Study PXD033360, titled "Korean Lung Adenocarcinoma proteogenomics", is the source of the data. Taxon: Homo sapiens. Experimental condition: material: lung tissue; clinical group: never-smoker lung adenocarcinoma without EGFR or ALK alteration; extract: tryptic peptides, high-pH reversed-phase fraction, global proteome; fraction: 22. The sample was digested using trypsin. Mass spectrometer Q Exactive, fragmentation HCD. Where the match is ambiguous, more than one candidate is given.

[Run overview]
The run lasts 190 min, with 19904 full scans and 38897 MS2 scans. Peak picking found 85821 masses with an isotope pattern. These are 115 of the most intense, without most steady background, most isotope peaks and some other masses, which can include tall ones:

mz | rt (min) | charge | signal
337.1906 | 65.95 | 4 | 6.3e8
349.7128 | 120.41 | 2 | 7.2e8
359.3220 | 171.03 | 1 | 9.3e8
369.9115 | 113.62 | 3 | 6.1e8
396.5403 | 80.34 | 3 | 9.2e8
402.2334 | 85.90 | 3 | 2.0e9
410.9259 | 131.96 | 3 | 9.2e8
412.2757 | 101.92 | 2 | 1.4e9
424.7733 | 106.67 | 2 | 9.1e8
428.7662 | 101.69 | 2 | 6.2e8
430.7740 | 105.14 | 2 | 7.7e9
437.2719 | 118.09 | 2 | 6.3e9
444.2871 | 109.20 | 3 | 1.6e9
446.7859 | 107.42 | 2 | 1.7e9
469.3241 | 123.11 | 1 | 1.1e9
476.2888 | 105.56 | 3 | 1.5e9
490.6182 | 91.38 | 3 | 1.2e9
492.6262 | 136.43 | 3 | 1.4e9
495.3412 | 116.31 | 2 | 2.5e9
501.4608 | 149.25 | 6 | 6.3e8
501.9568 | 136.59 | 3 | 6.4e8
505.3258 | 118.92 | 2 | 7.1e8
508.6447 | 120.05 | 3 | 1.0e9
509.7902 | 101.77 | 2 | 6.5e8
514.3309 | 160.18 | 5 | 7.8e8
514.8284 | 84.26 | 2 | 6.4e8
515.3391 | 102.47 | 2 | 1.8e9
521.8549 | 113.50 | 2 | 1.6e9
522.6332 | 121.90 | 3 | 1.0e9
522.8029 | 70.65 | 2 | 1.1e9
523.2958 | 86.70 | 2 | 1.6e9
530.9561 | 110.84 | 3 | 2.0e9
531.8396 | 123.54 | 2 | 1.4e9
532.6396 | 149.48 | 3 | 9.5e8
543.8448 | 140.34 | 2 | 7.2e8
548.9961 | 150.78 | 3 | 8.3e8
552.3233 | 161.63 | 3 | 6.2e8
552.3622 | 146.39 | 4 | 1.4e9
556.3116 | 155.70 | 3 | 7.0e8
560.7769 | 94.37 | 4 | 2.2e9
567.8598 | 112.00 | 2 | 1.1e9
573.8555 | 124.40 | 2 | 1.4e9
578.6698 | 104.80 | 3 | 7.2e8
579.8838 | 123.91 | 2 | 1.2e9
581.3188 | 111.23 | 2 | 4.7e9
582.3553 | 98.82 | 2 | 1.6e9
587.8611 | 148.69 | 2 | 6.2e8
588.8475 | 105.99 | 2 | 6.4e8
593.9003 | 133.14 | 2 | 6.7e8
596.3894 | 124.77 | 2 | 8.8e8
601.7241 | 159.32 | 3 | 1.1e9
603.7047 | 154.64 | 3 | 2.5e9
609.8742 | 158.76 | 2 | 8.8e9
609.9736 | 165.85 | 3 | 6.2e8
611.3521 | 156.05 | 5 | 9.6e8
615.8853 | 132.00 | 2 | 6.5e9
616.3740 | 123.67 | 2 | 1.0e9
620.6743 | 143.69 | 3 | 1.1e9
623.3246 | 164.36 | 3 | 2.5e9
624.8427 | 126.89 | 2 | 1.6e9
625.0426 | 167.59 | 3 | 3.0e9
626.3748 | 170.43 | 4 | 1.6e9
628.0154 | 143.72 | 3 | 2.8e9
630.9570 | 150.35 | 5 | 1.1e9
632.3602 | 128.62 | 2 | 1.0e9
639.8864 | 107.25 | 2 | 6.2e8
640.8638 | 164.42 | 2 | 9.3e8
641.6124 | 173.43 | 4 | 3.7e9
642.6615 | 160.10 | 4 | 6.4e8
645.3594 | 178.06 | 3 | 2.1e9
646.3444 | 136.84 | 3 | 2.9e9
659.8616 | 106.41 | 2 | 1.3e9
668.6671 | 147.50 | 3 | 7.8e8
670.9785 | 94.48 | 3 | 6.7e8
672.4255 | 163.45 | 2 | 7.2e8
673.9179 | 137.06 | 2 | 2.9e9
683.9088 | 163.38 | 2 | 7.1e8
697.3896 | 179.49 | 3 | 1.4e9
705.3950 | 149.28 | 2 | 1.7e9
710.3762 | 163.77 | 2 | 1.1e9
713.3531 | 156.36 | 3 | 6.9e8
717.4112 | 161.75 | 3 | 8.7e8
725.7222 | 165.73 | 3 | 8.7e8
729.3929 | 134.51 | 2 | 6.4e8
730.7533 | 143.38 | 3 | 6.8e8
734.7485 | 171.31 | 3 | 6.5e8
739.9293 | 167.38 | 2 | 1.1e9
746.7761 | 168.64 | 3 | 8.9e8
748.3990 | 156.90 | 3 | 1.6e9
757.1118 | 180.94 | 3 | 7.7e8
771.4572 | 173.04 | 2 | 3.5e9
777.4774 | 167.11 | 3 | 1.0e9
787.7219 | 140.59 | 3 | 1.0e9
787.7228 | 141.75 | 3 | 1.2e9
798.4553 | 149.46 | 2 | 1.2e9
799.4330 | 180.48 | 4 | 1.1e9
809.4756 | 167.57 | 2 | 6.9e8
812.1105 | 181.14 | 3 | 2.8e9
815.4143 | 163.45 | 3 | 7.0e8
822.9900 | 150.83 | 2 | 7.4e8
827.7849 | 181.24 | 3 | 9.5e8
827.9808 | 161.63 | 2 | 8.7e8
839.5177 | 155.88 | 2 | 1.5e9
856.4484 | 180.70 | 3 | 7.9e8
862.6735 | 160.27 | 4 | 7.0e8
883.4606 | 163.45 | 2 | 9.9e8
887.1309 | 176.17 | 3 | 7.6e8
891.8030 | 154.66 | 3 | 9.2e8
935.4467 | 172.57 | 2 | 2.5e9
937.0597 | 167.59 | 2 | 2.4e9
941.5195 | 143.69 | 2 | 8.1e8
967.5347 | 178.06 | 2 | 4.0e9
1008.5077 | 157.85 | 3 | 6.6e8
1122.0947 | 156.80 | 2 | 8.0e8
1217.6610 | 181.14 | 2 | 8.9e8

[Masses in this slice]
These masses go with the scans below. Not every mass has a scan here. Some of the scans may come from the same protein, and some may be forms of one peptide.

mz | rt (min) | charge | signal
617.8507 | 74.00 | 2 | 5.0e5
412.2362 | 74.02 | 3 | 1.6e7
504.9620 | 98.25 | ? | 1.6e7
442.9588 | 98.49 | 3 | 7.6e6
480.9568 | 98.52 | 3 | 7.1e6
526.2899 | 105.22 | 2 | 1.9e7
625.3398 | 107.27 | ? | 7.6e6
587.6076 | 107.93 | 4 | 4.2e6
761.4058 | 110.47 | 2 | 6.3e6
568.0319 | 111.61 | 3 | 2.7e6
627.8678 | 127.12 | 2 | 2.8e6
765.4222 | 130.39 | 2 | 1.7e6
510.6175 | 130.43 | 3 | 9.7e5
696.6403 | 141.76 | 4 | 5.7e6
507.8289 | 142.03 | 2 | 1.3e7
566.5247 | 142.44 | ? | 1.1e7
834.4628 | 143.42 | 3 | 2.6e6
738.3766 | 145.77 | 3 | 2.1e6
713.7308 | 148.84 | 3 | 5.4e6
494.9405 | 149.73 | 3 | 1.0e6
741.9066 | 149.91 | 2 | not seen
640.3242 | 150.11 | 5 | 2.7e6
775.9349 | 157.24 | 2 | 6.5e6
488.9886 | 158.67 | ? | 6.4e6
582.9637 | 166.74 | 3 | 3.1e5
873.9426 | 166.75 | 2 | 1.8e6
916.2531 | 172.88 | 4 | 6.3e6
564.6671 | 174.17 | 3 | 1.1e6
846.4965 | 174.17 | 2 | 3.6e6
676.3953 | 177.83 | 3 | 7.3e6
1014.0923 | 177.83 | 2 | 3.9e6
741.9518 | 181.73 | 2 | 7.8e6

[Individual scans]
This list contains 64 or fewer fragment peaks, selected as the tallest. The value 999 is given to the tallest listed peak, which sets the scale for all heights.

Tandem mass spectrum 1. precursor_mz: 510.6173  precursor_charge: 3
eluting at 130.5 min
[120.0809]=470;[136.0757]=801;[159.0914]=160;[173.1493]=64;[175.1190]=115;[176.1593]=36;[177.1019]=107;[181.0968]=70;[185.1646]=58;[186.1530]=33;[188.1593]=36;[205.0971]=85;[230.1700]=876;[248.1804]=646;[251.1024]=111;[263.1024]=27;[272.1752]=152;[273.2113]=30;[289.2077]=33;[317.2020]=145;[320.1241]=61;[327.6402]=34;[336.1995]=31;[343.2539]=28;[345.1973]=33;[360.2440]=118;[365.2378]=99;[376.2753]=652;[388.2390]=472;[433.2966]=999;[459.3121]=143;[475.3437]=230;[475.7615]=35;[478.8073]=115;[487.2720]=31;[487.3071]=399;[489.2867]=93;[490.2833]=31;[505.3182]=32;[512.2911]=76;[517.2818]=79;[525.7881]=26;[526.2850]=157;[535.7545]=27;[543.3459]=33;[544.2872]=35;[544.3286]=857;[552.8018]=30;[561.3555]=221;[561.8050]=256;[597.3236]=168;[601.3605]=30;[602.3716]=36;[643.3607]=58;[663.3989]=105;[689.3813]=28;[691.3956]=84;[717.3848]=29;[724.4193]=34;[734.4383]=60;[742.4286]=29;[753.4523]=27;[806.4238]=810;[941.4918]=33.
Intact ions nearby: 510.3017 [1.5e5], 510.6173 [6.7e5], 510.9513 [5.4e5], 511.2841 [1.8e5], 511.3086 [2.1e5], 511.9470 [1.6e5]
Fragment matches:
imm(F)	120.0809
imm(Y)	136.0757
internal GF-CO	177.1019
internal GF	205.0971
intact tag	230.1700
internal FD	263.1024
a1	289.2077
b1	317.2020
internal GFD	320.1241
a2	360.2440
y1	376.2753
b2	388.2390
y2	433.2966
a3	459.3121
b3	487.3071
y3-H2O	543.3459
b4	544.3286
y3	561.3555
a5	663.3989
b5	691.3956
y4	724.4193
b6	806.4238
Candidate: [TMT6plex]-SAVGFDYQGK[TMT6plex], near certain
From: Src substrate cortactin (CTTN, Q14247)

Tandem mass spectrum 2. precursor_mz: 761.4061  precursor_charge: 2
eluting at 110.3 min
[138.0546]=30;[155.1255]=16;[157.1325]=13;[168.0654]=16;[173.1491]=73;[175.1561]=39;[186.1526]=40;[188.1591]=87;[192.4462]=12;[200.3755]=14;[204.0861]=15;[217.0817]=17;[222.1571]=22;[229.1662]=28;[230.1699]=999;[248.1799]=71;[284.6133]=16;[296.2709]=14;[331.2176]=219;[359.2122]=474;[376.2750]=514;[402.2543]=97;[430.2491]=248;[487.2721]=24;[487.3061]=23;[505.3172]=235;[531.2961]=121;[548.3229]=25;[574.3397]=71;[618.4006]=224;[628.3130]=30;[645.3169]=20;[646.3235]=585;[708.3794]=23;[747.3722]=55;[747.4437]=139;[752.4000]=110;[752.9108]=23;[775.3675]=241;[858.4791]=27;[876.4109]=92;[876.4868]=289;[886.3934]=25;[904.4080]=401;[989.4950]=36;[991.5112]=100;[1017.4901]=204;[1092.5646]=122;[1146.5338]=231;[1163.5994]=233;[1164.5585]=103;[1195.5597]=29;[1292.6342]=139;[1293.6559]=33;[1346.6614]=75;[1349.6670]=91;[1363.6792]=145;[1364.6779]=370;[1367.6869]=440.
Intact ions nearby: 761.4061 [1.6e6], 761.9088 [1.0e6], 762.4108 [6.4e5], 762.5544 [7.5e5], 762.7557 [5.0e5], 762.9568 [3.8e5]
Fragment matches:
internal TD	217.0817
intact tag	230.1699
a1	331.2176
b1	359.2122
y1	376.2750
a2	402.2543
b2	430.2491
y2-H2O	487.3061
y2	505.3172
b3	531.2961
y3	618.4006
b4-H2O	628.3130
b4	646.3235
a5	747.3722
y4	747.4437
precursor-H2O²⁺	752.4000
b5	775.3675
y5-H2O	858.4791
a6	876.4109
y5	876.4868
b6-H2O	886.3934
b6	904.4080
a7	989.4950
y6	991.5112
b7	1017.4901
y7	1092.5646
b8	1146.5338
y8	1163.5994
Candidate: [TMT6plex]-EATDEELEK[TMT6plex], near certain
From: Cullin-4B (CUL4B, Q13620)

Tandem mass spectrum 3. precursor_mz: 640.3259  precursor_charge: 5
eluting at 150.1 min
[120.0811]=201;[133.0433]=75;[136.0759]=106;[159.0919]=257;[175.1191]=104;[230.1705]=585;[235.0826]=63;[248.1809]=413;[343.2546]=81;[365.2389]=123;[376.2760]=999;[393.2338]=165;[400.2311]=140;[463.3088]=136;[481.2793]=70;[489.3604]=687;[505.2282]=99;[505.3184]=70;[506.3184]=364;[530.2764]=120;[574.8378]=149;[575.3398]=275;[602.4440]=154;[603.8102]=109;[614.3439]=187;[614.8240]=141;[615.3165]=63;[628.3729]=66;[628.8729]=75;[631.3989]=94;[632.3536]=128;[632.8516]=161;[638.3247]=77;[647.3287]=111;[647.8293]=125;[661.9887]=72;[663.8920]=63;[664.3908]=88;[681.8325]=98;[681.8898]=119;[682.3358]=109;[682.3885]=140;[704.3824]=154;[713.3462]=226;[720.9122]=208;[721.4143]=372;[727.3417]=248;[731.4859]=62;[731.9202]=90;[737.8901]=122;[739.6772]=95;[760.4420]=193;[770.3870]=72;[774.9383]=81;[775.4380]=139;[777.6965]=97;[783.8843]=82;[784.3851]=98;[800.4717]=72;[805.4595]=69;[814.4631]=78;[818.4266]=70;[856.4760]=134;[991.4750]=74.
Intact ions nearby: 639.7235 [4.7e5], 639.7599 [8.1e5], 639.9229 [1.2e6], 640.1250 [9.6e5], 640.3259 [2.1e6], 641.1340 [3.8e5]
Fragment matches:
imm(F)	120.0811
imm(C(cam))	133.0433
imm(W)	159.0919
intact tag	230.1705
y1	376.2760
y2	489.3604
b2	505.2282
b7²⁺	530.2764
y3	602.4440
b8²⁺	603.8102
b9-H2O²⁺	638.3247
b9²⁺	647.3287
b9²⁺ isotope	647.8293
b10²⁺	727.3417
y4	731.4859
b11²⁺	783.8843
b11²⁺ isotope	784.3851
Candidate: [TMT6plex]-C[Carbamidomethyl]DVDRLAFSC[Carbamidomethyl]IWEM[Oxidation]NHNAEILK[TMT6plex] isolated at M+2, likely / [TMT6plex]-C[Carbamidomethyl]DVDRLAFSC[Carbamidomethyl]IW[Oxidation]EMNHNAEILK[TMT6plex] isolated at M+2, long shot
The doubt is over which residue is modified.
From: Exosome complex exonuclease RRP44 (DIS3, Q9Y2L1)

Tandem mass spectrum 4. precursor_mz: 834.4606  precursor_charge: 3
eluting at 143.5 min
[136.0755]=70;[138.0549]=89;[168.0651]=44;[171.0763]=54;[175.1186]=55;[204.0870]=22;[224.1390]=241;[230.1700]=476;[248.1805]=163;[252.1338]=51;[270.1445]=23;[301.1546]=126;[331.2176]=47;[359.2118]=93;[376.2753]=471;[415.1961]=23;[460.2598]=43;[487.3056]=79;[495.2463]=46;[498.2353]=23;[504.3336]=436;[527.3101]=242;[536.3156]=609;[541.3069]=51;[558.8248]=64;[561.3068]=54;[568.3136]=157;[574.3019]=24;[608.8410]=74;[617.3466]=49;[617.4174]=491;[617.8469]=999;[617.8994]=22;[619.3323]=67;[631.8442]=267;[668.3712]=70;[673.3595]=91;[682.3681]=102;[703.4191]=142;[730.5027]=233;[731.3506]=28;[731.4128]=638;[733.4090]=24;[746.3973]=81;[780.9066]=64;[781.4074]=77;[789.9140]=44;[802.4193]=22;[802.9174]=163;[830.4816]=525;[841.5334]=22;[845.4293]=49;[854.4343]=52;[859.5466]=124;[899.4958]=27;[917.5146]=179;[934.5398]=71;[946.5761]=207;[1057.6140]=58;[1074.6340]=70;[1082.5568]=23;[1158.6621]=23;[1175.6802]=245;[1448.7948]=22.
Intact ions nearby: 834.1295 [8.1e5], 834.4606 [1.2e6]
Fragment matches:
imm(Y)	136.0755
intact tag	230.1700
a1	331.2176
b1	359.2118
y1	376.2753
b2	460.2598
y2-NH3	487.3056
y2	504.3336
b3	561.3068
y3	617.4174
a5	703.4191
y4	730.5027
b5	731.4128
b6	830.4816
y5-H2O	841.5334
y5	859.5466
b7-H2O	899.4958
b7	917.5146
y6	946.5761
y7-NH3	1057.6140
y7	1074.6340
y8-NH3	1158.6621
y8	1175.6802
Candidate: [TMT6plex]-ETTGIVSM[Oxidation]VYTQSEILQK[TMT6plex], near certain
From: Vacuolar protein sorting-associated protein 45 (VPS45, Q9NRW7)

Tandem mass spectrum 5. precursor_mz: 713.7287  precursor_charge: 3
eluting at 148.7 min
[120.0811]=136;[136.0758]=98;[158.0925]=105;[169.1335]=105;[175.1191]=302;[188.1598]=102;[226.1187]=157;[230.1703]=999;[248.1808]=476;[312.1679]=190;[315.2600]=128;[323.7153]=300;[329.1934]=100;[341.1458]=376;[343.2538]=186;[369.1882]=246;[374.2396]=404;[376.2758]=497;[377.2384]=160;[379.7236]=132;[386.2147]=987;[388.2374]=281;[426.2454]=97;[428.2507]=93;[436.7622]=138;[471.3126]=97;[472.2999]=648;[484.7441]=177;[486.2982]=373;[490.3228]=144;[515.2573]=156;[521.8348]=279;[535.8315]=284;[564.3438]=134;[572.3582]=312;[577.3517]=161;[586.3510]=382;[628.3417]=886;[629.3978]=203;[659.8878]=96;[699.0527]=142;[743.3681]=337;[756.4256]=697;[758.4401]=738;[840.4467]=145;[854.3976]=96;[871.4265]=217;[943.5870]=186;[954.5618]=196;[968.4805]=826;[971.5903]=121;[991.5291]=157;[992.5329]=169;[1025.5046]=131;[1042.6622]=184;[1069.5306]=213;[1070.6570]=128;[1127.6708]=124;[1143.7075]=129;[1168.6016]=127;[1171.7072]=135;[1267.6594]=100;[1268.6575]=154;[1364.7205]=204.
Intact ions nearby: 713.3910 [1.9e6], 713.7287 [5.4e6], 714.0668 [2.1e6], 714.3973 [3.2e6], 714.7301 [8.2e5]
Fragment matches:
imm(F)	120.0811
y1-NH3	158.0925
y1	175.1191
internal PQ	226.1187
intact tag	230.1703
y3-NH3	312.1679
b3²⁺	323.7153
y3	329.1934
internal PQD	341.1458
y4-NH3	369.1882
b1	377.2384
b4-NH3²⁺	379.7236
y4	386.2147
b4²⁺	388.2374
b5-NH3²⁺	428.2507
b5²⁺	436.7622
y9²⁺	484.7441
b6²⁺	486.2982
b2	490.3228
y5	515.2573
b7²⁺	535.8315
b8-H2O²⁺	577.3517
b8²⁺	586.3510
y6	628.3417
b3-NH3	629.3978
y7	743.3681
b11²⁺	756.4256
b4-NH3	758.4401
y8-NH3	854.3976
y8	871.4265
a6	943.5870
b6-NH3	954.5618
y9	968.4805
b6	971.5903
a7	1042.6622
y10	1069.5306
b7	1070.6570
a8	1143.7075
y11	1168.6016
b8	1171.7072
y12	1267.6594
y12 isotope	1268.6575
y13	1364.7205
Candidate: [TMT6plex]-FLREPVVTPQDLEGPGR, near certain
From: Microtubule-associated protein 1S (MAP1S, Q66K74)

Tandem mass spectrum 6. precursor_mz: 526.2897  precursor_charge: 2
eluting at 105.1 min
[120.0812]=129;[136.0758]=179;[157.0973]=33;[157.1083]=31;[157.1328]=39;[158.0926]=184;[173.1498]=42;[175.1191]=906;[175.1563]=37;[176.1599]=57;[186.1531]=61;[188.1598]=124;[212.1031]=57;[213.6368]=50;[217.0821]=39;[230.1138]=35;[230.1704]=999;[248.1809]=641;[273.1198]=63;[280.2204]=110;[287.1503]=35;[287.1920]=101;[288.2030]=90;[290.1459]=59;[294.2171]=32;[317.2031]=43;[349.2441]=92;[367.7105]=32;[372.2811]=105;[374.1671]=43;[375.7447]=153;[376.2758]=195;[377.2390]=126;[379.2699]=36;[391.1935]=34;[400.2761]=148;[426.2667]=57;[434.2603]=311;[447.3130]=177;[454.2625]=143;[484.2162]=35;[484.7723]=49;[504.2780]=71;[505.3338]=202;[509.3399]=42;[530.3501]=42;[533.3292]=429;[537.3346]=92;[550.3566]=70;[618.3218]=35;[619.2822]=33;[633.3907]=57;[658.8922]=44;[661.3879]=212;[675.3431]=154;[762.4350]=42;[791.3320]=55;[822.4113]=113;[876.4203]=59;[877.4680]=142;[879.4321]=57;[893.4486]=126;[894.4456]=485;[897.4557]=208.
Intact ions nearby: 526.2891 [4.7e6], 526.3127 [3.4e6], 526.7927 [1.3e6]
Fragment matches:
imm(F)	120.0812
y1-H2O	157.1083
y1-NH3	158.0926
y1	175.1191
intact tag	230.1704
y2-NH3	273.1198
y2	290.1459
a1	349.2441
y3-NH3	374.1671
b1	377.2390
y3	391.1935
b2	434.2603
a3	505.3338
b3	533.3292
y5	618.3218
a4	633.3907
b4	661.3879
y6	675.3431
b5	762.4350
b6	877.4680
Candidate: [TMT6plex]-FGVQTDR, near certain
From: Src substrate cortactin (CTTN, Q14247)

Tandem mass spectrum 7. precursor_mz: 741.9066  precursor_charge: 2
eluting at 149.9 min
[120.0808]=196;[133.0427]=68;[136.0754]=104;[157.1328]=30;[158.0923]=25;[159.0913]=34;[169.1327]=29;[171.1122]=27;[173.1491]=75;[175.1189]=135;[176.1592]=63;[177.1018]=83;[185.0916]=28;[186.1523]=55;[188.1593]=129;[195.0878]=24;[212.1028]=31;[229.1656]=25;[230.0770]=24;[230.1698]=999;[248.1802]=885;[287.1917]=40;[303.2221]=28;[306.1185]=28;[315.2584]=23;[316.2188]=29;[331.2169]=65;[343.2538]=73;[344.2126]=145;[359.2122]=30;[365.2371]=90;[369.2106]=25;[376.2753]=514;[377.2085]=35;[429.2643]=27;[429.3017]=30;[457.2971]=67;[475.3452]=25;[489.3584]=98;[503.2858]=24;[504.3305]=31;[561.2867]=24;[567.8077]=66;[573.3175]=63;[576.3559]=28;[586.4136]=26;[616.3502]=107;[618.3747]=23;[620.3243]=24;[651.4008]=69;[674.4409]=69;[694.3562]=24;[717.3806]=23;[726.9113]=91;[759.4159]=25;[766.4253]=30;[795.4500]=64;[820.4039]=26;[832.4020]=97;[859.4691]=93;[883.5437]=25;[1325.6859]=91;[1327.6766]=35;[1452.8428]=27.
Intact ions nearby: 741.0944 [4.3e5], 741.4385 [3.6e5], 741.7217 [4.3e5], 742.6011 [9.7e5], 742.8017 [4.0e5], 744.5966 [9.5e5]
Fragment matches:
imm(F)	120.0808
intact tag	230.1698
a1	316.2188
b1	344.2126
y1	376.2753
a2	429.3017
b2	457.2971
y2	504.3305
y7-H2O²⁺	561.2867
y3	651.4008
b4	717.3806
y4	766.4253
b5	832.4020
Candidate: [TMT6plex]-NLMEDFQK[TMT6plex], near certain
From: Vacuolar protein sorting-associated protein 45 (VPS45, Q9NRW7)

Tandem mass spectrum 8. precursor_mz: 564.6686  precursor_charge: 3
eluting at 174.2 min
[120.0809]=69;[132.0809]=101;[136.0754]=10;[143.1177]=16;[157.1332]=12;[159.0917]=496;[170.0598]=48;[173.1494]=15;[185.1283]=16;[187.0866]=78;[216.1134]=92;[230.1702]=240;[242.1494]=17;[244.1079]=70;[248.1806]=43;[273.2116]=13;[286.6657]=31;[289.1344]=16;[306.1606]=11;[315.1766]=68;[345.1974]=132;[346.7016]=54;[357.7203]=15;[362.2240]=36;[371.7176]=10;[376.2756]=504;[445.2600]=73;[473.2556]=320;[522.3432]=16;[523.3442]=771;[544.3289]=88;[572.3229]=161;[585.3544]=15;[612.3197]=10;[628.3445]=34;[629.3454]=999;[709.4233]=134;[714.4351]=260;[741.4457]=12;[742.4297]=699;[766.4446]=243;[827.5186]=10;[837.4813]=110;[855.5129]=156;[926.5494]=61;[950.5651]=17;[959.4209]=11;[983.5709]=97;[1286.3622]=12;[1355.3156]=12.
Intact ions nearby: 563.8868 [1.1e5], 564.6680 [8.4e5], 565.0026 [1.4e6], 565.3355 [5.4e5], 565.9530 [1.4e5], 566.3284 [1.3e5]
Fragment matches:
imm(F)	120.0809
internal LA-CO	157.1332
imm(W)	159.0917
internal LA	185.1283
internal GW-CO	216.1134
intact tag	230.1702
internal LAG	242.1494
internal GW	244.1079
b1	345.1974
y3-NH3²⁺	346.7016
y1	376.2756
a2	445.2600
b2	473.2556
y2	523.3442
a3	544.3289
b3	572.3229
b4-NH3	612.3197
b4	629.3454
y3	709.4233
a5	714.4351
b5	742.4297
y4	766.4446
a6	827.5186
y5	837.4813
b6	855.5129
b7	926.5494
y6	950.5651
b8	983.5709
Candidate: [TMT6plex]-DQVGILAGWFK[TMT6plex], near certain
From: Protein Smaug homolog 2 (SAMD4B, Q5PRF9)

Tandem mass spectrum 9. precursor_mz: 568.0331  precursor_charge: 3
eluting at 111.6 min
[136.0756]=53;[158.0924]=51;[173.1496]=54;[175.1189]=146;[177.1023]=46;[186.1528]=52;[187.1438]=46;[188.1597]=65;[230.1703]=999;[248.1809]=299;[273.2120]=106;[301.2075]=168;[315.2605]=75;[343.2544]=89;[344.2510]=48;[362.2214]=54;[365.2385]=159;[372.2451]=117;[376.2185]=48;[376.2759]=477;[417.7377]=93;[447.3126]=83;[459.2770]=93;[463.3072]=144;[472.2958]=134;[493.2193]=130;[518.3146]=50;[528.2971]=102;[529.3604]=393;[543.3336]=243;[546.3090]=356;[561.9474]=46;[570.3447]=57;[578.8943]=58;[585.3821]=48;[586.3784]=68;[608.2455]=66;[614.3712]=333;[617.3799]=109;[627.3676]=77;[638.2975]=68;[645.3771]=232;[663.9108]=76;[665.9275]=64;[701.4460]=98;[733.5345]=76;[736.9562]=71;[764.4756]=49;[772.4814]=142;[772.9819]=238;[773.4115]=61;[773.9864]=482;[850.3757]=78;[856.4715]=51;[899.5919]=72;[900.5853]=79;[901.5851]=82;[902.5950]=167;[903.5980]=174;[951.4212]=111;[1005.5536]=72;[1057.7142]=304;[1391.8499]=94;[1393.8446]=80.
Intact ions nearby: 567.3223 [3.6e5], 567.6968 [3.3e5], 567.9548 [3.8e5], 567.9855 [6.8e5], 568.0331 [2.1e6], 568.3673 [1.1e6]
Fragment matches:
intact tag	230.1703
a1	273.2120
b1	301.2075
a2	344.2510
b2	372.2451
y1	376.2759
b3	459.2770
a4	518.3146
b4-H2O	528.2971
y5²⁺	529.3604
b4	546.3090
y6²⁺	578.8943
a5	617.3799
b5-H2O	627.3676
b5	645.3771
b9²⁺	663.9108
y8²⁺	665.9275
y9²⁺	701.4460
y2	733.5345
b7	856.4715
y5	1057.7142
Candidate: [TMT6plex]-AASSVPNLK[TMT6plex]K[TMT6plex], near certain
From: Microtubule-associated protein 1S (MAP1S, Q66K74)
Apparently also in the isolation window: [TMT6plex]-LEAAHTLEDC[Carbamidomethyl]ASR, 3+, precursor 567.95. Ions: y1 175.1189, b2 472.2958, y4 493.2193, b3 543.3336, y5 608.2455, b4 614.3712, y7 850.3757, y8 951.4212

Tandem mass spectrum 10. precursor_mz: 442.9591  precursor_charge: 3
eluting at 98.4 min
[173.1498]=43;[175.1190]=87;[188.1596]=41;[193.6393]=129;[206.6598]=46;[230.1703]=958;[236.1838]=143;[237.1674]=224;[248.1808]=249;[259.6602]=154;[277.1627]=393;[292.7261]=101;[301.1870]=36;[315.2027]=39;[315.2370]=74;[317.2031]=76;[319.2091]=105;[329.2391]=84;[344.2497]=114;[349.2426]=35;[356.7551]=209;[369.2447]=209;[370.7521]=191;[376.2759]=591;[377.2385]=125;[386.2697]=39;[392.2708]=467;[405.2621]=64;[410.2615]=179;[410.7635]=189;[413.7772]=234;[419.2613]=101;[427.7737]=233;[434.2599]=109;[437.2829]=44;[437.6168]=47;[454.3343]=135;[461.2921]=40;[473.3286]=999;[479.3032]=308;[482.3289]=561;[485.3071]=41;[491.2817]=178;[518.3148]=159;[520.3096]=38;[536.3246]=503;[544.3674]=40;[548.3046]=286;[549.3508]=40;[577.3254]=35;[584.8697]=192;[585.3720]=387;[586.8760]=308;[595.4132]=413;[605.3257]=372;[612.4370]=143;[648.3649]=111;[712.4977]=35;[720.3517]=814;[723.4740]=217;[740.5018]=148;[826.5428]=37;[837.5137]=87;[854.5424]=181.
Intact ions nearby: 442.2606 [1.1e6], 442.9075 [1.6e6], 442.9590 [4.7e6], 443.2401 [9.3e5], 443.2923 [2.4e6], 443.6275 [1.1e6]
Fragment matches:
b1²⁺	193.6393
intact tag	230.1703
y2²⁺	237.1674
b4²⁺	370.7521
y1	376.2759
b1	386.2697
b5-NH3²⁺	419.2613
b5²⁺	427.7737
precursor-NH3³⁺	437.2829
precursor-NH3³⁺ isotope	437.6168
y2	473.3286
b2-NH3	482.3289
b3-NH3	595.4132
b3	612.4370
a4	712.4977
b4-NH3	723.4740
b4	740.5018
a5	826.5428
b5-NH3	837.5137
b5	854.5424
Candidate: [TMT6plex]-RLLQNPK[TMT6plex], very likely
From: Vacuolar protein sorting-associated protein 45 (VPS45, Q9NRW7) (or a close relative)

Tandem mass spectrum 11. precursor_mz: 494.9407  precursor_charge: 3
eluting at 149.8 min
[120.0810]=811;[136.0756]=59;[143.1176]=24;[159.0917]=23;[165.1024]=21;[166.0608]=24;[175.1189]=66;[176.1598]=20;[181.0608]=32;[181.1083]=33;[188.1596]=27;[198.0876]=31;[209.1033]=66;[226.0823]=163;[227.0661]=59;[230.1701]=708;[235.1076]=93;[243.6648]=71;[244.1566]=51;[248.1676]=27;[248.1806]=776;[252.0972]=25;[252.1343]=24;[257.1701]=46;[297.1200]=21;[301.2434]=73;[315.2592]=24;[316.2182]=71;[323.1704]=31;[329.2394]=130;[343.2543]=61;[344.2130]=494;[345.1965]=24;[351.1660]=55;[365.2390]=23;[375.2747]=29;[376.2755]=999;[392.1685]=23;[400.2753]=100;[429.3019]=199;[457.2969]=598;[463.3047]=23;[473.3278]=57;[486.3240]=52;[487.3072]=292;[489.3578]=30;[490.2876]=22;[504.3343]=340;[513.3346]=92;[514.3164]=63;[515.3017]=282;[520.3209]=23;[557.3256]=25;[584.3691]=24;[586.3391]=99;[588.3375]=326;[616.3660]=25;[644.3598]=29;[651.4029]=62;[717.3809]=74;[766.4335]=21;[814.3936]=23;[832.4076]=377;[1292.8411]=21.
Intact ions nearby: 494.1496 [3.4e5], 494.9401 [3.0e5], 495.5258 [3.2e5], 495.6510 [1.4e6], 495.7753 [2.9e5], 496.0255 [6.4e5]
Same neutral mass as scan 7, at another charge and at about the same time. The peaks in common include scan 7's b1, b2, b4, b5, y1, y2, y3 and y4.
Fragment matches:
imm(F)	120.0810
intact tag	230.1701
y2-NH3²⁺	244.1566
a1	316.2182
b1	344.2130
y1	376.2755
a2	429.3019
b2	457.2969
y2-H2O	486.3240
y2-NH3	487.3072
y2	504.3343
b3	588.3375
y3	651.4029
b4	717.3809
y4	766.4335
b5-H2O	814.3936
b5	832.4076
Candidate: [TMT6plex]-NLMEDFQK[TMT6plex], near certain
From: Vacuolar protein sorting-associated protein 45 (VPS45, Q9NRW7)

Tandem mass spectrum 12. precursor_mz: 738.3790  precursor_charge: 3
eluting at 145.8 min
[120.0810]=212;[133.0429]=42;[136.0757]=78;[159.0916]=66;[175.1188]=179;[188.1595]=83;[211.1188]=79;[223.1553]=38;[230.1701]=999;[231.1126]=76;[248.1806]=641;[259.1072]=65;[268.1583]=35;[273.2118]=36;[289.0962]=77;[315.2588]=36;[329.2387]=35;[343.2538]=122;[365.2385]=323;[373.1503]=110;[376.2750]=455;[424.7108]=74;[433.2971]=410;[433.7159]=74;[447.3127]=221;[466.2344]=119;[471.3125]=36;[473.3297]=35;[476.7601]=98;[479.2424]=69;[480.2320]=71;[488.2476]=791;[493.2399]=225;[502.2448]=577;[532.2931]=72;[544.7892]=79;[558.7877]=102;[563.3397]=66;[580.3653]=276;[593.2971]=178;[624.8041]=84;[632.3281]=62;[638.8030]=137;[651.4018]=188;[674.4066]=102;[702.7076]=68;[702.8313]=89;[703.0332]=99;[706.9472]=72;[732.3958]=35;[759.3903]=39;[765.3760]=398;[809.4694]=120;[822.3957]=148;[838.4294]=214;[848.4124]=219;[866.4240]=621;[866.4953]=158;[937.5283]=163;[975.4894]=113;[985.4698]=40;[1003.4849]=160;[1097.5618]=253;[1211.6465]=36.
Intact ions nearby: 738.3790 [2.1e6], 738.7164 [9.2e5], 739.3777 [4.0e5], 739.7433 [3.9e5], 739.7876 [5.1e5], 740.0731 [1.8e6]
Fragment matches:
imm(F)	120.0810
imm(C(cam))	133.0429
imm(Y)	136.0757
intact tag	230.1701
internal C[Carbamidomethyl]AG	289.0962
y1	376.2750
y2	433.2971
b6-H2O²⁺	493.2399
b6²⁺	502.2448
b7²⁺	558.7877
y3-NH3	563.3397
y3	580.3653
b8²⁺	638.8030
y4	651.4018
b10²⁺	702.8313
b4	765.3760
y6	809.4694
a5	838.4294
b5-H2O	848.4124
b5	866.4240
y7	866.4953
y8	937.5283
a6	975.4894
b6-H2O	985.4698
b6	1003.4849
y9	1097.5618
Candidate: [TMT6plex]-QFN[Ammonia-loss]YTHIC[Carbamidomethyl]AGASAFGK[TMT6plex], toss-up / [TMT6plex]-Q[Ammonia-loss]FNYTHIC[Carbamidomethyl]AGASAFGK[TMT6plex], long shot
The doubt is over which residue is modified.
From: Electron transfer flavoprotein subunit alpha, mitochondrial (ETFA, P13804), if the peptide is right

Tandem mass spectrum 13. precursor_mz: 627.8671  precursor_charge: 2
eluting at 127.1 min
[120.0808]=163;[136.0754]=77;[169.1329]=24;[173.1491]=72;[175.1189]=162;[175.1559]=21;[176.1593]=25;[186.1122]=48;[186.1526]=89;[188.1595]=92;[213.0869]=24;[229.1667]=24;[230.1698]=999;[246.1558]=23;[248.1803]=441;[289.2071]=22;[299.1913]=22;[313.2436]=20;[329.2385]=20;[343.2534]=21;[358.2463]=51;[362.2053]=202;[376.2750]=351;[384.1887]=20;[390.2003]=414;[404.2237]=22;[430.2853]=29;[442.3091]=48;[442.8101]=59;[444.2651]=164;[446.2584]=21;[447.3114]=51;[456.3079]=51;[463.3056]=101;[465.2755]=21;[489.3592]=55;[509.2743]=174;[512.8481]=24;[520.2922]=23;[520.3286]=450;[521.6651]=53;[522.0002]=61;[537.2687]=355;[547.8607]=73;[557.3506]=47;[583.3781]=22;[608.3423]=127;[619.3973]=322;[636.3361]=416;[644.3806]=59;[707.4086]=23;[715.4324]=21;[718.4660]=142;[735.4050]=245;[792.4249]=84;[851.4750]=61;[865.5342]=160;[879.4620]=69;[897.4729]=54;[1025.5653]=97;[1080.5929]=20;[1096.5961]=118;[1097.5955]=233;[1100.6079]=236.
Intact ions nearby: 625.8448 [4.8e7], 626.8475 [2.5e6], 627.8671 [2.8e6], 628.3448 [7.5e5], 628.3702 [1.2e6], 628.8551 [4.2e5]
Fragment matches:
imm(F)	120.0808
intact tag	230.1698
a1	362.2053
y1	376.2750
b1	390.2003
y2	463.3056
a2	509.2743
y3	520.3286
b2	537.2687
a3	608.3423
y4	619.3973
b3	636.3361
a4	707.4086
y5	718.4660
b4	735.4050
b5	792.4249
y6	865.5342
b6	879.4620
Candidate: [TMT6plex]-C[Carbamidomethyl]FVVGSK[TMT6plex], near certain
From: Periodic tryptophan protein 2 homolog (PWP2, Q15269)

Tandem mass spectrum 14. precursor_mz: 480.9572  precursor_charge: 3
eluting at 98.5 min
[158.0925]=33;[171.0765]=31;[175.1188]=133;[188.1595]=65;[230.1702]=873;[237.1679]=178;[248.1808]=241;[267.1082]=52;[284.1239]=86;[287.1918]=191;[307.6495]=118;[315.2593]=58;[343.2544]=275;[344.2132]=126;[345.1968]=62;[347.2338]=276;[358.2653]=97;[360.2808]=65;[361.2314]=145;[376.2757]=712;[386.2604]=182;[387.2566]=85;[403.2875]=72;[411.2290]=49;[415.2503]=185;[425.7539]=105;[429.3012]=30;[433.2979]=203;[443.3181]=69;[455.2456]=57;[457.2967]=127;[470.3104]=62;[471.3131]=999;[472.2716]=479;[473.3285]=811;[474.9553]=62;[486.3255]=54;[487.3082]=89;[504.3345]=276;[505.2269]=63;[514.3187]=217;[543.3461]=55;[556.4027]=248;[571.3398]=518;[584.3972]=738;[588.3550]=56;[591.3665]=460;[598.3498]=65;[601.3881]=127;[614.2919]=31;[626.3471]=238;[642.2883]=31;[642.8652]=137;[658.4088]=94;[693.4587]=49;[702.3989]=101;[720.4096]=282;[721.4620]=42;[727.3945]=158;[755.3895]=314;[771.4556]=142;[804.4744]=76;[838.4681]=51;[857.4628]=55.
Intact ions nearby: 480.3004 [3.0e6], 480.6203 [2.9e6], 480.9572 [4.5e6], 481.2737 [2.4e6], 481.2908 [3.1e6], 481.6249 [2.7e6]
Fragment matches:
intact tag	230.1702
a1	315.2593
b1	343.2544
y1-H2O	358.2653
b4²⁺	361.2314
y1	376.2757
b5²⁺	425.7539
a2	443.3181
b2	471.3131
precursor-H2O³⁺	474.9553
y2-H2O	486.3255
y2-NH3	487.3082
y2	504.3345
a3	556.4027
b3	584.3972
y3	591.3665
a4	693.4587
y4-H2O	702.3989
y4	720.4096
b4	721.4620
y5	857.4628
Candidate: [TMT6plex]-LQLHESQK[TMT6plex], near certain
From: Src substrate cortactin (CTTN, Q14247)

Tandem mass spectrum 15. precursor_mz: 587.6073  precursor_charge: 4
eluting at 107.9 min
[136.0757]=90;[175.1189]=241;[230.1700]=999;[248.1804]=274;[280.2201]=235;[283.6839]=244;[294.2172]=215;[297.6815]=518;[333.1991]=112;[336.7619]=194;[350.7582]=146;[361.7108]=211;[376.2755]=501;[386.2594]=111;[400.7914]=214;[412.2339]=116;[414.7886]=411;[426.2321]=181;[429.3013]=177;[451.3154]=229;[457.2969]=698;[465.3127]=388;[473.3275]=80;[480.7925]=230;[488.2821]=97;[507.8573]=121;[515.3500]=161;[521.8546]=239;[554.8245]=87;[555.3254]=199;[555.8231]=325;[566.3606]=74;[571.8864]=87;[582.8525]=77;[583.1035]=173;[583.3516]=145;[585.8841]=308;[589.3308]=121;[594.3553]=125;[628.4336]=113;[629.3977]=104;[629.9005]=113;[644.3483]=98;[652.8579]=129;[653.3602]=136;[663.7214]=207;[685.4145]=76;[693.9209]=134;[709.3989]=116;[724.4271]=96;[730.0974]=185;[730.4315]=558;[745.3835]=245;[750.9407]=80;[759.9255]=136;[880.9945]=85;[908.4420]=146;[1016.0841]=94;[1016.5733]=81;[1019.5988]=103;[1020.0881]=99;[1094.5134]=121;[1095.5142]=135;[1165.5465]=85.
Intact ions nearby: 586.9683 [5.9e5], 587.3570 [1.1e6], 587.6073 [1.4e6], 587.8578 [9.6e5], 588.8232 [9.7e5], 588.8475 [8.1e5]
Fragment matches:
intact tag	230.1700
b1²⁺	294.2172
b2²⁺	350.7582
y1	376.2755
b3²⁺	414.7886
b4²⁺	465.3127
y6²⁺	480.7925
y2-NH3	515.3500
b5²⁺	521.8546
precursor-H2O⁴⁺	582.8525
precursor-NH3⁴⁺	583.1035
precursor-NH3⁴⁺ isotope	583.3516
b6²⁺	585.8841
y3-NH3	628.4336
b7²⁺	629.3977
b7²⁺ isotope	629.9005
y9-NH3²⁺	644.3483
y9²⁺	652.8579
y9²⁺ isotope	653.3602
b8²⁺	693.9209
y10²⁺	709.3989
b9²⁺	750.9407
y11²⁺	759.9255
Candidate: [TMT6plex]-K[TMT6plex]LQTLQSENSNLRK[TMT6plex] isolated at M+1, near certain
From: ARF GTPase-activating protein GIT2 (GIT2, Q14161)

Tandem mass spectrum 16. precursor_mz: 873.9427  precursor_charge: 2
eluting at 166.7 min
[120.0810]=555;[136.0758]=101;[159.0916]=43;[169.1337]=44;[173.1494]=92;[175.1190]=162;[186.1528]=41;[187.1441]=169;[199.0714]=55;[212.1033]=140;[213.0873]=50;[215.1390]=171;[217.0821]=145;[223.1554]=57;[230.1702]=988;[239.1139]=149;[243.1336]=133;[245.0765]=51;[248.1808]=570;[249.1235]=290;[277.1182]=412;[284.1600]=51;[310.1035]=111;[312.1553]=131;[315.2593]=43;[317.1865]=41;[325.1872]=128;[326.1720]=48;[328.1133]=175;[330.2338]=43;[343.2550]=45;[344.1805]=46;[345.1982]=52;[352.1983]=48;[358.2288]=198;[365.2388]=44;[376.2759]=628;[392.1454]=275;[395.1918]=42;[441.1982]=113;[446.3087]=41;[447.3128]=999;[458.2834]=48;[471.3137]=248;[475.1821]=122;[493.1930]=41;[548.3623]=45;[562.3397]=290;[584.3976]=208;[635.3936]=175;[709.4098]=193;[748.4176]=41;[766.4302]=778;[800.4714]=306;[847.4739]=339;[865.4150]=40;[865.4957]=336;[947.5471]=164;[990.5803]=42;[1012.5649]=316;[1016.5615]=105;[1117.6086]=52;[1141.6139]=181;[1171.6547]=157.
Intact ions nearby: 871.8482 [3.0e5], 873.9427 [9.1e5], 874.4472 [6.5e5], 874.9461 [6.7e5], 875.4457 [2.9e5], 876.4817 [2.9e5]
Fragment matches:
imm(F)	120.0810
internal TL-CO	187.1441
internal DT-H2O	199.0714
internal TL	215.1390
internal DT	217.0821
intact tag	230.1702
internal LE	243.1336
internal ED	245.0765
a2	249.1235
b2	277.1182
internal TLE-H2O	326.1720
internal TLE	344.1805
y1	376.2759
b3	392.1454
y2	447.3128
b4-H2O	475.1821
b4	493.1930
y3	562.3397
y4	709.4098
y5-H2O	748.4176
y5	766.4302
y6	865.4957
y7	1012.5649
y8	1141.6139
Candidate: FEDTLEFVGFDAK[TMT6plex], near certain
From: Cullin-4B (CUL4B, Q13620)

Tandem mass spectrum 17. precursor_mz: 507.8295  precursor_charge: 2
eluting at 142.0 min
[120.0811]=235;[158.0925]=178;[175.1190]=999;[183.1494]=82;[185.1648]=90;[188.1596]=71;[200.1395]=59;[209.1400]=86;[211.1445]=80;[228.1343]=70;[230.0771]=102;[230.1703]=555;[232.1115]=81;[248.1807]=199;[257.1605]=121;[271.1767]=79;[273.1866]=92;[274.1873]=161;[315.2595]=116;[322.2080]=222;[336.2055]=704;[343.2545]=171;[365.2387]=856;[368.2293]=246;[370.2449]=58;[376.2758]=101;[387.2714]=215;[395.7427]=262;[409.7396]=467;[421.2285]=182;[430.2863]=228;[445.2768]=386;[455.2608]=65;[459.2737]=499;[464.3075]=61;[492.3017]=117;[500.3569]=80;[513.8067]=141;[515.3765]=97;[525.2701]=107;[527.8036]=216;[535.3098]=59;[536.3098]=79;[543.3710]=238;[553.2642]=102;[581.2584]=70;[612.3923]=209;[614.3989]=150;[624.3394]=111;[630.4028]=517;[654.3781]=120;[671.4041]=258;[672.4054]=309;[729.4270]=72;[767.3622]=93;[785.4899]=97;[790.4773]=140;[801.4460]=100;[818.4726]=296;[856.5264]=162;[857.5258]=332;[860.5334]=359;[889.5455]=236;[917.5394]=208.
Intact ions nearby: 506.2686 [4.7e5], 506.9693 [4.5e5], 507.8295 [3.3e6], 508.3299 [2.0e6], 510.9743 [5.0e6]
Fragment matches:
y1-NH3	158.0925
y1	175.1190
y4-NH3²⁺	228.1343
intact tag	230.1703
y2-NH3	271.1767
a1	315.2595
b1	343.2545
y3-NH3	368.2293
b2	430.2863
y4-NH3	455.2608
a3	515.3765
b3	543.3710
b4-H2O	612.3923
b4	630.4028
y6	672.4054
Candidate: [TMT6plex]-LSLSPLR, very likely
From: Microtubule-associated protein 1S (MAP1S, Q66K74)

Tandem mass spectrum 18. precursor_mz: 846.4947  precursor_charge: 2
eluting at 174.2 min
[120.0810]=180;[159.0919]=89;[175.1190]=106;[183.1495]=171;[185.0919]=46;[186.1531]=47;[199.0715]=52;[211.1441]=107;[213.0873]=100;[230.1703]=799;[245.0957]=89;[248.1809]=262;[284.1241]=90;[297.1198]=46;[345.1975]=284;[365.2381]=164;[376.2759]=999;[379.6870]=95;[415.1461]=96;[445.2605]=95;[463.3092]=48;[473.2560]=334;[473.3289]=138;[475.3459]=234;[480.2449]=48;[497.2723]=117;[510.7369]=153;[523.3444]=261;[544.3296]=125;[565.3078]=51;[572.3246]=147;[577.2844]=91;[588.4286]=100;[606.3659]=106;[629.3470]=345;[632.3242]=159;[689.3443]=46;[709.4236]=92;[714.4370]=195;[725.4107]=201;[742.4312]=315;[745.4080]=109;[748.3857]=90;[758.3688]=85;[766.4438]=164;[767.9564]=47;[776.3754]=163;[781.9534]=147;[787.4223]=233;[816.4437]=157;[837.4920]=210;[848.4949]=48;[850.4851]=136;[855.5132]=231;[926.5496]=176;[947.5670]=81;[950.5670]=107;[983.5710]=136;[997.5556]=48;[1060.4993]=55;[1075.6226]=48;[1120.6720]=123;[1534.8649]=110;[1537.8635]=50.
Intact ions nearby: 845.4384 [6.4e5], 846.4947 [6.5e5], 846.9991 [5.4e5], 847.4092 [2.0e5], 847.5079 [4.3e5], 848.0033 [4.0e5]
Same neutral mass as scan 8, in a different charge state and at about the same time. The peaks in common include scan 8's b6, b7, b8, y1, y2, y3, y4 and y6.
Fragment matches:
imm(F)	120.0810
imm(W)	159.0919
intact tag	230.1703
b1	345.1975
y1	376.2759
a2	445.2605
b2	473.2560
y2	523.3444
a3	544.3296
b3	572.3246
b4	629.3470
y3	709.4236
a5	714.4370
b5-NH3	725.4107
b5	742.4312
y4	766.4438
b6	855.5132
b7	926.5496
y6	950.5670
b8	983.5710
y8	1120.6720
Candidate: [TMT6plex]-DQVGILAGWFK[TMT6plex], near certain
From: Protein Smaug homolog 2 (SAMD4B, Q5PRF9)

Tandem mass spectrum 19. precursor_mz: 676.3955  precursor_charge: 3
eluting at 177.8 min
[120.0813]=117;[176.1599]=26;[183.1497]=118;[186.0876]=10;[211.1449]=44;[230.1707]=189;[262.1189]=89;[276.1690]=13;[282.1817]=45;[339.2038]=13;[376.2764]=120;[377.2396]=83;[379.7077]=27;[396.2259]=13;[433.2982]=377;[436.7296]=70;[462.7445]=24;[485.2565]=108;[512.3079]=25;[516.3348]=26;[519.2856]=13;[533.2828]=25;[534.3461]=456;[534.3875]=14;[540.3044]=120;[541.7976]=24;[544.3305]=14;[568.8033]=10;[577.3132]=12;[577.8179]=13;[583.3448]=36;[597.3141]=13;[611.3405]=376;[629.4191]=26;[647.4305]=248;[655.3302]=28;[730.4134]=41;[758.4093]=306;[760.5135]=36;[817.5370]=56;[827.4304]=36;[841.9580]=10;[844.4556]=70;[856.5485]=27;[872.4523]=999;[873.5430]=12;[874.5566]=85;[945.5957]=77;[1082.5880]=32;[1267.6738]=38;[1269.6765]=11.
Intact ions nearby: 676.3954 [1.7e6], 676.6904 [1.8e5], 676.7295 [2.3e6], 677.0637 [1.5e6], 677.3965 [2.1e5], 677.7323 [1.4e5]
Fragment matches:
imm(F)	120.0813
internal PL-CO	183.1497
internal AGG	186.0876
internal PL	211.1449
intact tag	230.1707
internal FN	262.1189
internal PLA	282.1817
internal PLAG	339.2038
y1	376.2764
b1	377.2396
internal NPLA	396.2259
y2	433.2982
a2	512.3079
y3-H2O	516.3348
y3	534.3461
b2	540.3044
a3	583.3448
b3	611.3405
y4-H2O	629.4191
y4	647.4305
a4	730.4134
b4	758.4093
y5	760.5135
y6	817.5370
a5	844.4556
y7-H2O	856.5485
b5	872.4523
y7	874.5566
y8	945.5957
b7	1082.5880
b10	1267.6738
Candidate: [TMT6plex]-FYAFNPLAGGLLTGK[TMT6plex], near certain
From: Aldo-keto reductase family 7 member A3 (AKR7A3, O95154)

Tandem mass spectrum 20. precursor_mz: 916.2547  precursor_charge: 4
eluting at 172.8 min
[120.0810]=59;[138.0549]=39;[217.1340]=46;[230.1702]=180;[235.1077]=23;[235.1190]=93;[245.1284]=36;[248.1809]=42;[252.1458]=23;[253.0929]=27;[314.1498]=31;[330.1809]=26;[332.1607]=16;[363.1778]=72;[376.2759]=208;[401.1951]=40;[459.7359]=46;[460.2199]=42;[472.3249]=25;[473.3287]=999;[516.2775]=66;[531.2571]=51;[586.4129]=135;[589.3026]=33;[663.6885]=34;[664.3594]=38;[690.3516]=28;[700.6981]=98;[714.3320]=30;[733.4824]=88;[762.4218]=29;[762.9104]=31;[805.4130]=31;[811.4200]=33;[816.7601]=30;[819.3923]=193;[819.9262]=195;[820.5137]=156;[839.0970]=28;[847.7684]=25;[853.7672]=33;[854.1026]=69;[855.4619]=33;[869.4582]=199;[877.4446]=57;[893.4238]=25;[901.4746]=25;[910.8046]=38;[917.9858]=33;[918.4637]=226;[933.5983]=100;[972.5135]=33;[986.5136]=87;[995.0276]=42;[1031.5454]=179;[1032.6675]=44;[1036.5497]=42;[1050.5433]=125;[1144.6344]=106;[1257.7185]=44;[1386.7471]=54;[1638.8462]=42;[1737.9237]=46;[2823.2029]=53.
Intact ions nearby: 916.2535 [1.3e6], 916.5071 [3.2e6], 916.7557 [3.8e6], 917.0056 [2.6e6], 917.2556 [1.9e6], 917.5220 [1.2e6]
Fragment matches:
imm(F)	120.0810
internal PF-CO	217.1340
intact tag	230.1702
internal FS	235.1077
internal PH	235.1190
internal PF	245.1284
internal HD	253.0929
internal PFS-H2O	314.1498
internal PFS	332.1607
internal PHQ	363.1778
y1	376.2759
internal QPFS	460.2199
y2	473.3287
internal PFSQA	531.2571
y3	586.4129
b3	589.3026
b4	690.3516
b16³⁺	700.6981
y4	733.4824
b5	819.3923
b12²⁺	819.9262
y5	820.5137
b20³⁺	853.7672
b20³⁺ isotope	854.1026
b13²⁺	869.4582
b21³⁺	877.4446
b14²⁺	917.9858
b6	918.4637
y6	933.5983
b15²⁺	986.5136
b7	1031.5454
y7	1032.6675
b16²⁺	1050.5433
b8	1144.6344
b9	1257.7185
b10	1386.7471
b12	1638.8462
b13	1737.9237
Candidate: [TMT6plex]-ETETEVLLLEHDVPHQPFSQAVLSFLPK[TMT6plex], near certain
From: Exosome complex exonuclease RRP44 (DIS3, Q9Y2L1)

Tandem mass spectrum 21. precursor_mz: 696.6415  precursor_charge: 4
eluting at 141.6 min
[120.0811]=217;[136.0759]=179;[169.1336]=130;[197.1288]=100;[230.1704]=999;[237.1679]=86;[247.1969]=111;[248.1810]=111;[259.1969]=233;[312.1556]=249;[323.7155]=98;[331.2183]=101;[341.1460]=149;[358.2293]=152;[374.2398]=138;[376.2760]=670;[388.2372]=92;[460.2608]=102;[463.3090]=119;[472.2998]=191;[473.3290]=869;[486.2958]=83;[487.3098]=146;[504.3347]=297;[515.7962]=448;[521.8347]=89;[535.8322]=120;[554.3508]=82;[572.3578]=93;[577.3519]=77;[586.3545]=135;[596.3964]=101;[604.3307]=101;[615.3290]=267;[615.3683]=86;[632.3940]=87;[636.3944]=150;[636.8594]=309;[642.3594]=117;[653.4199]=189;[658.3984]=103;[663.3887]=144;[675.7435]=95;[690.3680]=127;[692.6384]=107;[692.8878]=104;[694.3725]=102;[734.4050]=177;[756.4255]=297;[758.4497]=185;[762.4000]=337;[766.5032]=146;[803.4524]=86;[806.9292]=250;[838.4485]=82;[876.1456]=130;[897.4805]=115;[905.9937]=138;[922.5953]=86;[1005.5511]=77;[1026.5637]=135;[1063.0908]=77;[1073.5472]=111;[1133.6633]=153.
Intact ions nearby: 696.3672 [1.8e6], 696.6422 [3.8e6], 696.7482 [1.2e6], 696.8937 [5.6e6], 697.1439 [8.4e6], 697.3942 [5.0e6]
Relative to scan 5, the neutral mass is about 644.37 Da heavier. The peaks in common include scan 5's b3²⁺, b4²⁺, b6²⁺, b7²⁺, b8²⁺ and b11²⁺. Shifted by that mass, divided by the ion's charge: that scan's y9²⁺ to 806.9292 (y13²⁺ here).
Fragment matches:
imm(F)	120.0811
intact tag	230.1704
b3²⁺	323.7155
internal PQD	341.1460
y1	376.2760
b4²⁺	388.2372
y2	463.3090
b6²⁺	486.2958
y8²⁺	515.7962
b7²⁺	535.8322
b8-H2O²⁺	577.3519
b8²⁺	586.3545
y10²⁺	636.8594
y4	663.3887
y11²⁺	694.3725
b11²⁺	756.4255
y13²⁺	806.9292
b14-NH3²⁺	897.4805
b14²⁺	905.9937
Candidate: [TMT6plex]-FLREPVVTPQDLEGPGRAESK[TMT6plex], near certain
From: Microtubule-associated protein 1S (MAP1S, Q66K74)

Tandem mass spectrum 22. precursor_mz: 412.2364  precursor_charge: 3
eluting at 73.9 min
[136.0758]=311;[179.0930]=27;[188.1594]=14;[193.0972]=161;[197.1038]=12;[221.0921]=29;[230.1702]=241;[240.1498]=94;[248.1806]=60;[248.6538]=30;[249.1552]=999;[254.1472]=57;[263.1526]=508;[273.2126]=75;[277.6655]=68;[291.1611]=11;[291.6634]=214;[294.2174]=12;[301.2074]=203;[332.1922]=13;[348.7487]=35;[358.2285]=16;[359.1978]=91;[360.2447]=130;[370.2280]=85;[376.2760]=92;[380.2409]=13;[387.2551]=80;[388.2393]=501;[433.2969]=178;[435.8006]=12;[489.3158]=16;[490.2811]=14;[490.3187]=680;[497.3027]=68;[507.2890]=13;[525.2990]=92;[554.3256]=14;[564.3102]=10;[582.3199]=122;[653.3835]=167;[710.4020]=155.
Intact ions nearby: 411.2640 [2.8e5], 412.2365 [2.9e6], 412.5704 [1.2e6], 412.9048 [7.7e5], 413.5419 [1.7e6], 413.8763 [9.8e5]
Fragment matches:
imm(Y)	136.0758
internal GY-CO	193.0972
internal GY	221.0921
intact tag	230.1702
b3-H2O²⁺	254.1472
b3²⁺	263.1526
a1	273.2126
b4²⁺	291.6634
b1	301.2074
a2	360.2447
b2-H2O	370.2280
y1	376.2760
b2	388.2393
y2	433.2969
y3	490.3187
a3	497.3027
b3-H2O	507.2890
b3	525.2990
a4	554.3256
b4-H2O	564.3102
b4	582.3199
y4	653.3835
y5	710.4020
Candidate: [TMT6plex]-ASHGYGGK[TMT6plex], near certain
From: Src substrate cortactin (CTTN, Q14247)

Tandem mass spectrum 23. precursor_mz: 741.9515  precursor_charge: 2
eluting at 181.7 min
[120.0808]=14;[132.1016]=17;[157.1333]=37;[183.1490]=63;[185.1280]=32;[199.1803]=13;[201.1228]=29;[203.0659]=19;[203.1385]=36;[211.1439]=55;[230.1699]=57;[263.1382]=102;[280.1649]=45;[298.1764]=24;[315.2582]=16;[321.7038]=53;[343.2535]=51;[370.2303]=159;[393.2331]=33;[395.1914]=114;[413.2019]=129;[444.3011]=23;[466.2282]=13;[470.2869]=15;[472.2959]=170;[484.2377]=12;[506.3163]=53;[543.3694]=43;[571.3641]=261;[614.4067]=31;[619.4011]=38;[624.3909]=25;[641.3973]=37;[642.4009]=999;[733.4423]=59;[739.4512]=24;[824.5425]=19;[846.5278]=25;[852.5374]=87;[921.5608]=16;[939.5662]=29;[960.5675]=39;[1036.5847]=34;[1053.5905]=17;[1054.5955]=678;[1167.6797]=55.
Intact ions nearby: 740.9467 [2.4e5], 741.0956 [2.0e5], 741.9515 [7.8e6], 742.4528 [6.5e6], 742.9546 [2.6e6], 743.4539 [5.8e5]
Fragment matches:
y1	132.1016
internal PI-CO	183.1490
y2-H2O	185.1280
internal IS	201.1228
internal SD	203.0659
y2	203.1385
internal PI	211.1439
intact tag	230.1699
internal PIS-H2O	280.1649
internal PIS	298.1764
a1	315.2582
b1	343.2535
internal PISD	413.2019
a2	444.3011
b2	472.2959
a3	543.3694
b3	571.3641
a4	614.4067
b4-H2O	624.3909
b4	642.4009
precursor-NH3²⁺	733.4423
b5	739.4512
a6	824.5425
b6	852.5374
b7-H2O	921.5608
b7	939.5662
b8-H2O	1036.5847
b8	1054.5955
b9	1167.6797
Candidate: [TMT6plex]-LEVAPISDIIAI, near certain
From: Electron transfer flavoprotein subunit alpha, mitochondrial (ETFA, P13804)

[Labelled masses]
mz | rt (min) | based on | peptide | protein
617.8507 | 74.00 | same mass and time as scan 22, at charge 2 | [TMT6plex]-ASHGYGGK[TMT6plex] | CTTN
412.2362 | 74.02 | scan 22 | [TMT6plex]-ASHGYGGK[TMT6plex] | CTTN
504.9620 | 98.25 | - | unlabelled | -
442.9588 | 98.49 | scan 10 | [TMT6plex]-RLLQNPK[TMT6plex] | VPS45 (or a close relative)
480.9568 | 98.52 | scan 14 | [TMT6plex]-LQLHESQK[TMT6plex] | CTTN
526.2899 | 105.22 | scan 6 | [TMT6plex]-FGVQTDR | CTTN
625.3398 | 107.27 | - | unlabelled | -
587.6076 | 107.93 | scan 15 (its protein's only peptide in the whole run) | [TMT6plex]-K[TMT6plex]LQTLQSENSNLRK[TMT6plex] isolated at M+1 | GIT2 (rests on one peptide)
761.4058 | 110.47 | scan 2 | [TMT6plex]-EATDEELEK[TMT6plex] | CUL4B
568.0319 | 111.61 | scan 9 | [TMT6plex]-AASSVPNLK[TMT6plex]K[TMT6plex] | MAP1S
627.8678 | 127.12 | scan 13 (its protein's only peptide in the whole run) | [TMT6plex]-C[Carbamidomethyl]FVVGSK[TMT6plex] | PWP2 (rests on one peptide)
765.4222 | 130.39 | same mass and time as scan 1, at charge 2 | [TMT6plex]-SAVGFDYQGK[TMT6plex] | CTTN
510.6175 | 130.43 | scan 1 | [TMT6plex]-SAVGFDYQGK[TMT6plex] | CTTN
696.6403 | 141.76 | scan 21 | [TMT6plex]-FLREPVVTPQDLEGPGRAESK[TMT6plex] | MAP1S
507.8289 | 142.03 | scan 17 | [TMT6plex]-LSLSPLR | MAP1S
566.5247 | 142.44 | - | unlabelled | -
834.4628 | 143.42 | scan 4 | [TMT6plex]-ETTGIVSM[Oxidation]VYTQSEILQK[TMT6plex] | VPS45
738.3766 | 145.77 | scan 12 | [TMT6plex]-QFN[Ammonia-loss]YTHIC[Carbamidomethyl]AGASAFGK[TMT6plex] (only a guess) | ETFA, if the peptide is right
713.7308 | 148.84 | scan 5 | [TMT6plex]-FLREPVVTPQDLEGPGR | MAP1S
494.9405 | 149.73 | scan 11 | [TMT6plex]-NLMEDFQK[TMT6plex] | VPS45
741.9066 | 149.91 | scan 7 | [TMT6plex]-NLMEDFQK[TMT6plex] | VPS45
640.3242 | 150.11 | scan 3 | [TMT6plex]-C[Carbamidomethyl]DVDRLAFSC[Carbamidomethyl]IWEM[Oxidation]NHNAEILK[TMT6plex] isolated at M+2 (site uncertain) | DIS3
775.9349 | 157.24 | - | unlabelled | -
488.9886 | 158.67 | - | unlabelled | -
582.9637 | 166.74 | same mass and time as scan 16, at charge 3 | FEDTLEFVGFDAK[TMT6plex] | CUL4B
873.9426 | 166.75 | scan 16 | FEDTLEFVGFDAK[TMT6plex] | CUL4B
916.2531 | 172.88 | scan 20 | [TMT6plex]-ETETEVLLLEHDVPHQPFSQAVLSFLPK[TMT6plex] | DIS3
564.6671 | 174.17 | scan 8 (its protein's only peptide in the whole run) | [TMT6plex]-DQVGILAGWFK[TMT6plex] | SAMD4B (rests on one peptide)
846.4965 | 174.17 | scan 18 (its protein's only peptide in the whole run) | [TMT6plex]-DQVGILAGWFK[TMT6plex] | SAMD4B (rests on one peptide)
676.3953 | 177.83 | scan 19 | [TMT6plex]-FYAFNPLAGGLLTGK[TMT6plex] | AKR7A3
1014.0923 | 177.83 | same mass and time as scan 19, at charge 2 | [TMT6plex]-FYAFNPLAGGLLTGK[TMT6plex] | AKR7A3
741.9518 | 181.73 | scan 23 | [TMT6plex]-LEVAPISDIIAI | ETFA

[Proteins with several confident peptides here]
- Scans 1, 6, 14 and 22: 4 peptides of Src substrate cortactin (CTTN, Q14247). These scans cover residues 80-87, 172-181, 236-242 and 256-263 of its 550 residues.
- Scans 2 and 16: 2 peptides of Cullin-4B (CUL4B, Q13620). These scans cover residues 121-133 and 577-585 of its 913 residues.
- Scans 3 and 20: 2 peptides of Exosome complex exonuclease RRP44 (DIS3, Q9Y2L1). These scans cover residues 427-454 and 553-574 of its 958 residues.
- Scans 4, 7, 10 and 11: 3 peptides of Vacuolar protein sorting-associated protein 45 (VPS45, Q9NRW7). These scans cover residues 30-47, 289-296 and 372-378 of its 570 residues. 1 of the peptides could also come from a close relative.
- Scans 5, 9, 17 and 21: 4 peptides of Microtubule-associated protein 1S (MAP1S, Q66K74). These scans cover residues 453-473, 544-553 and 654-660 of its 1059 residues.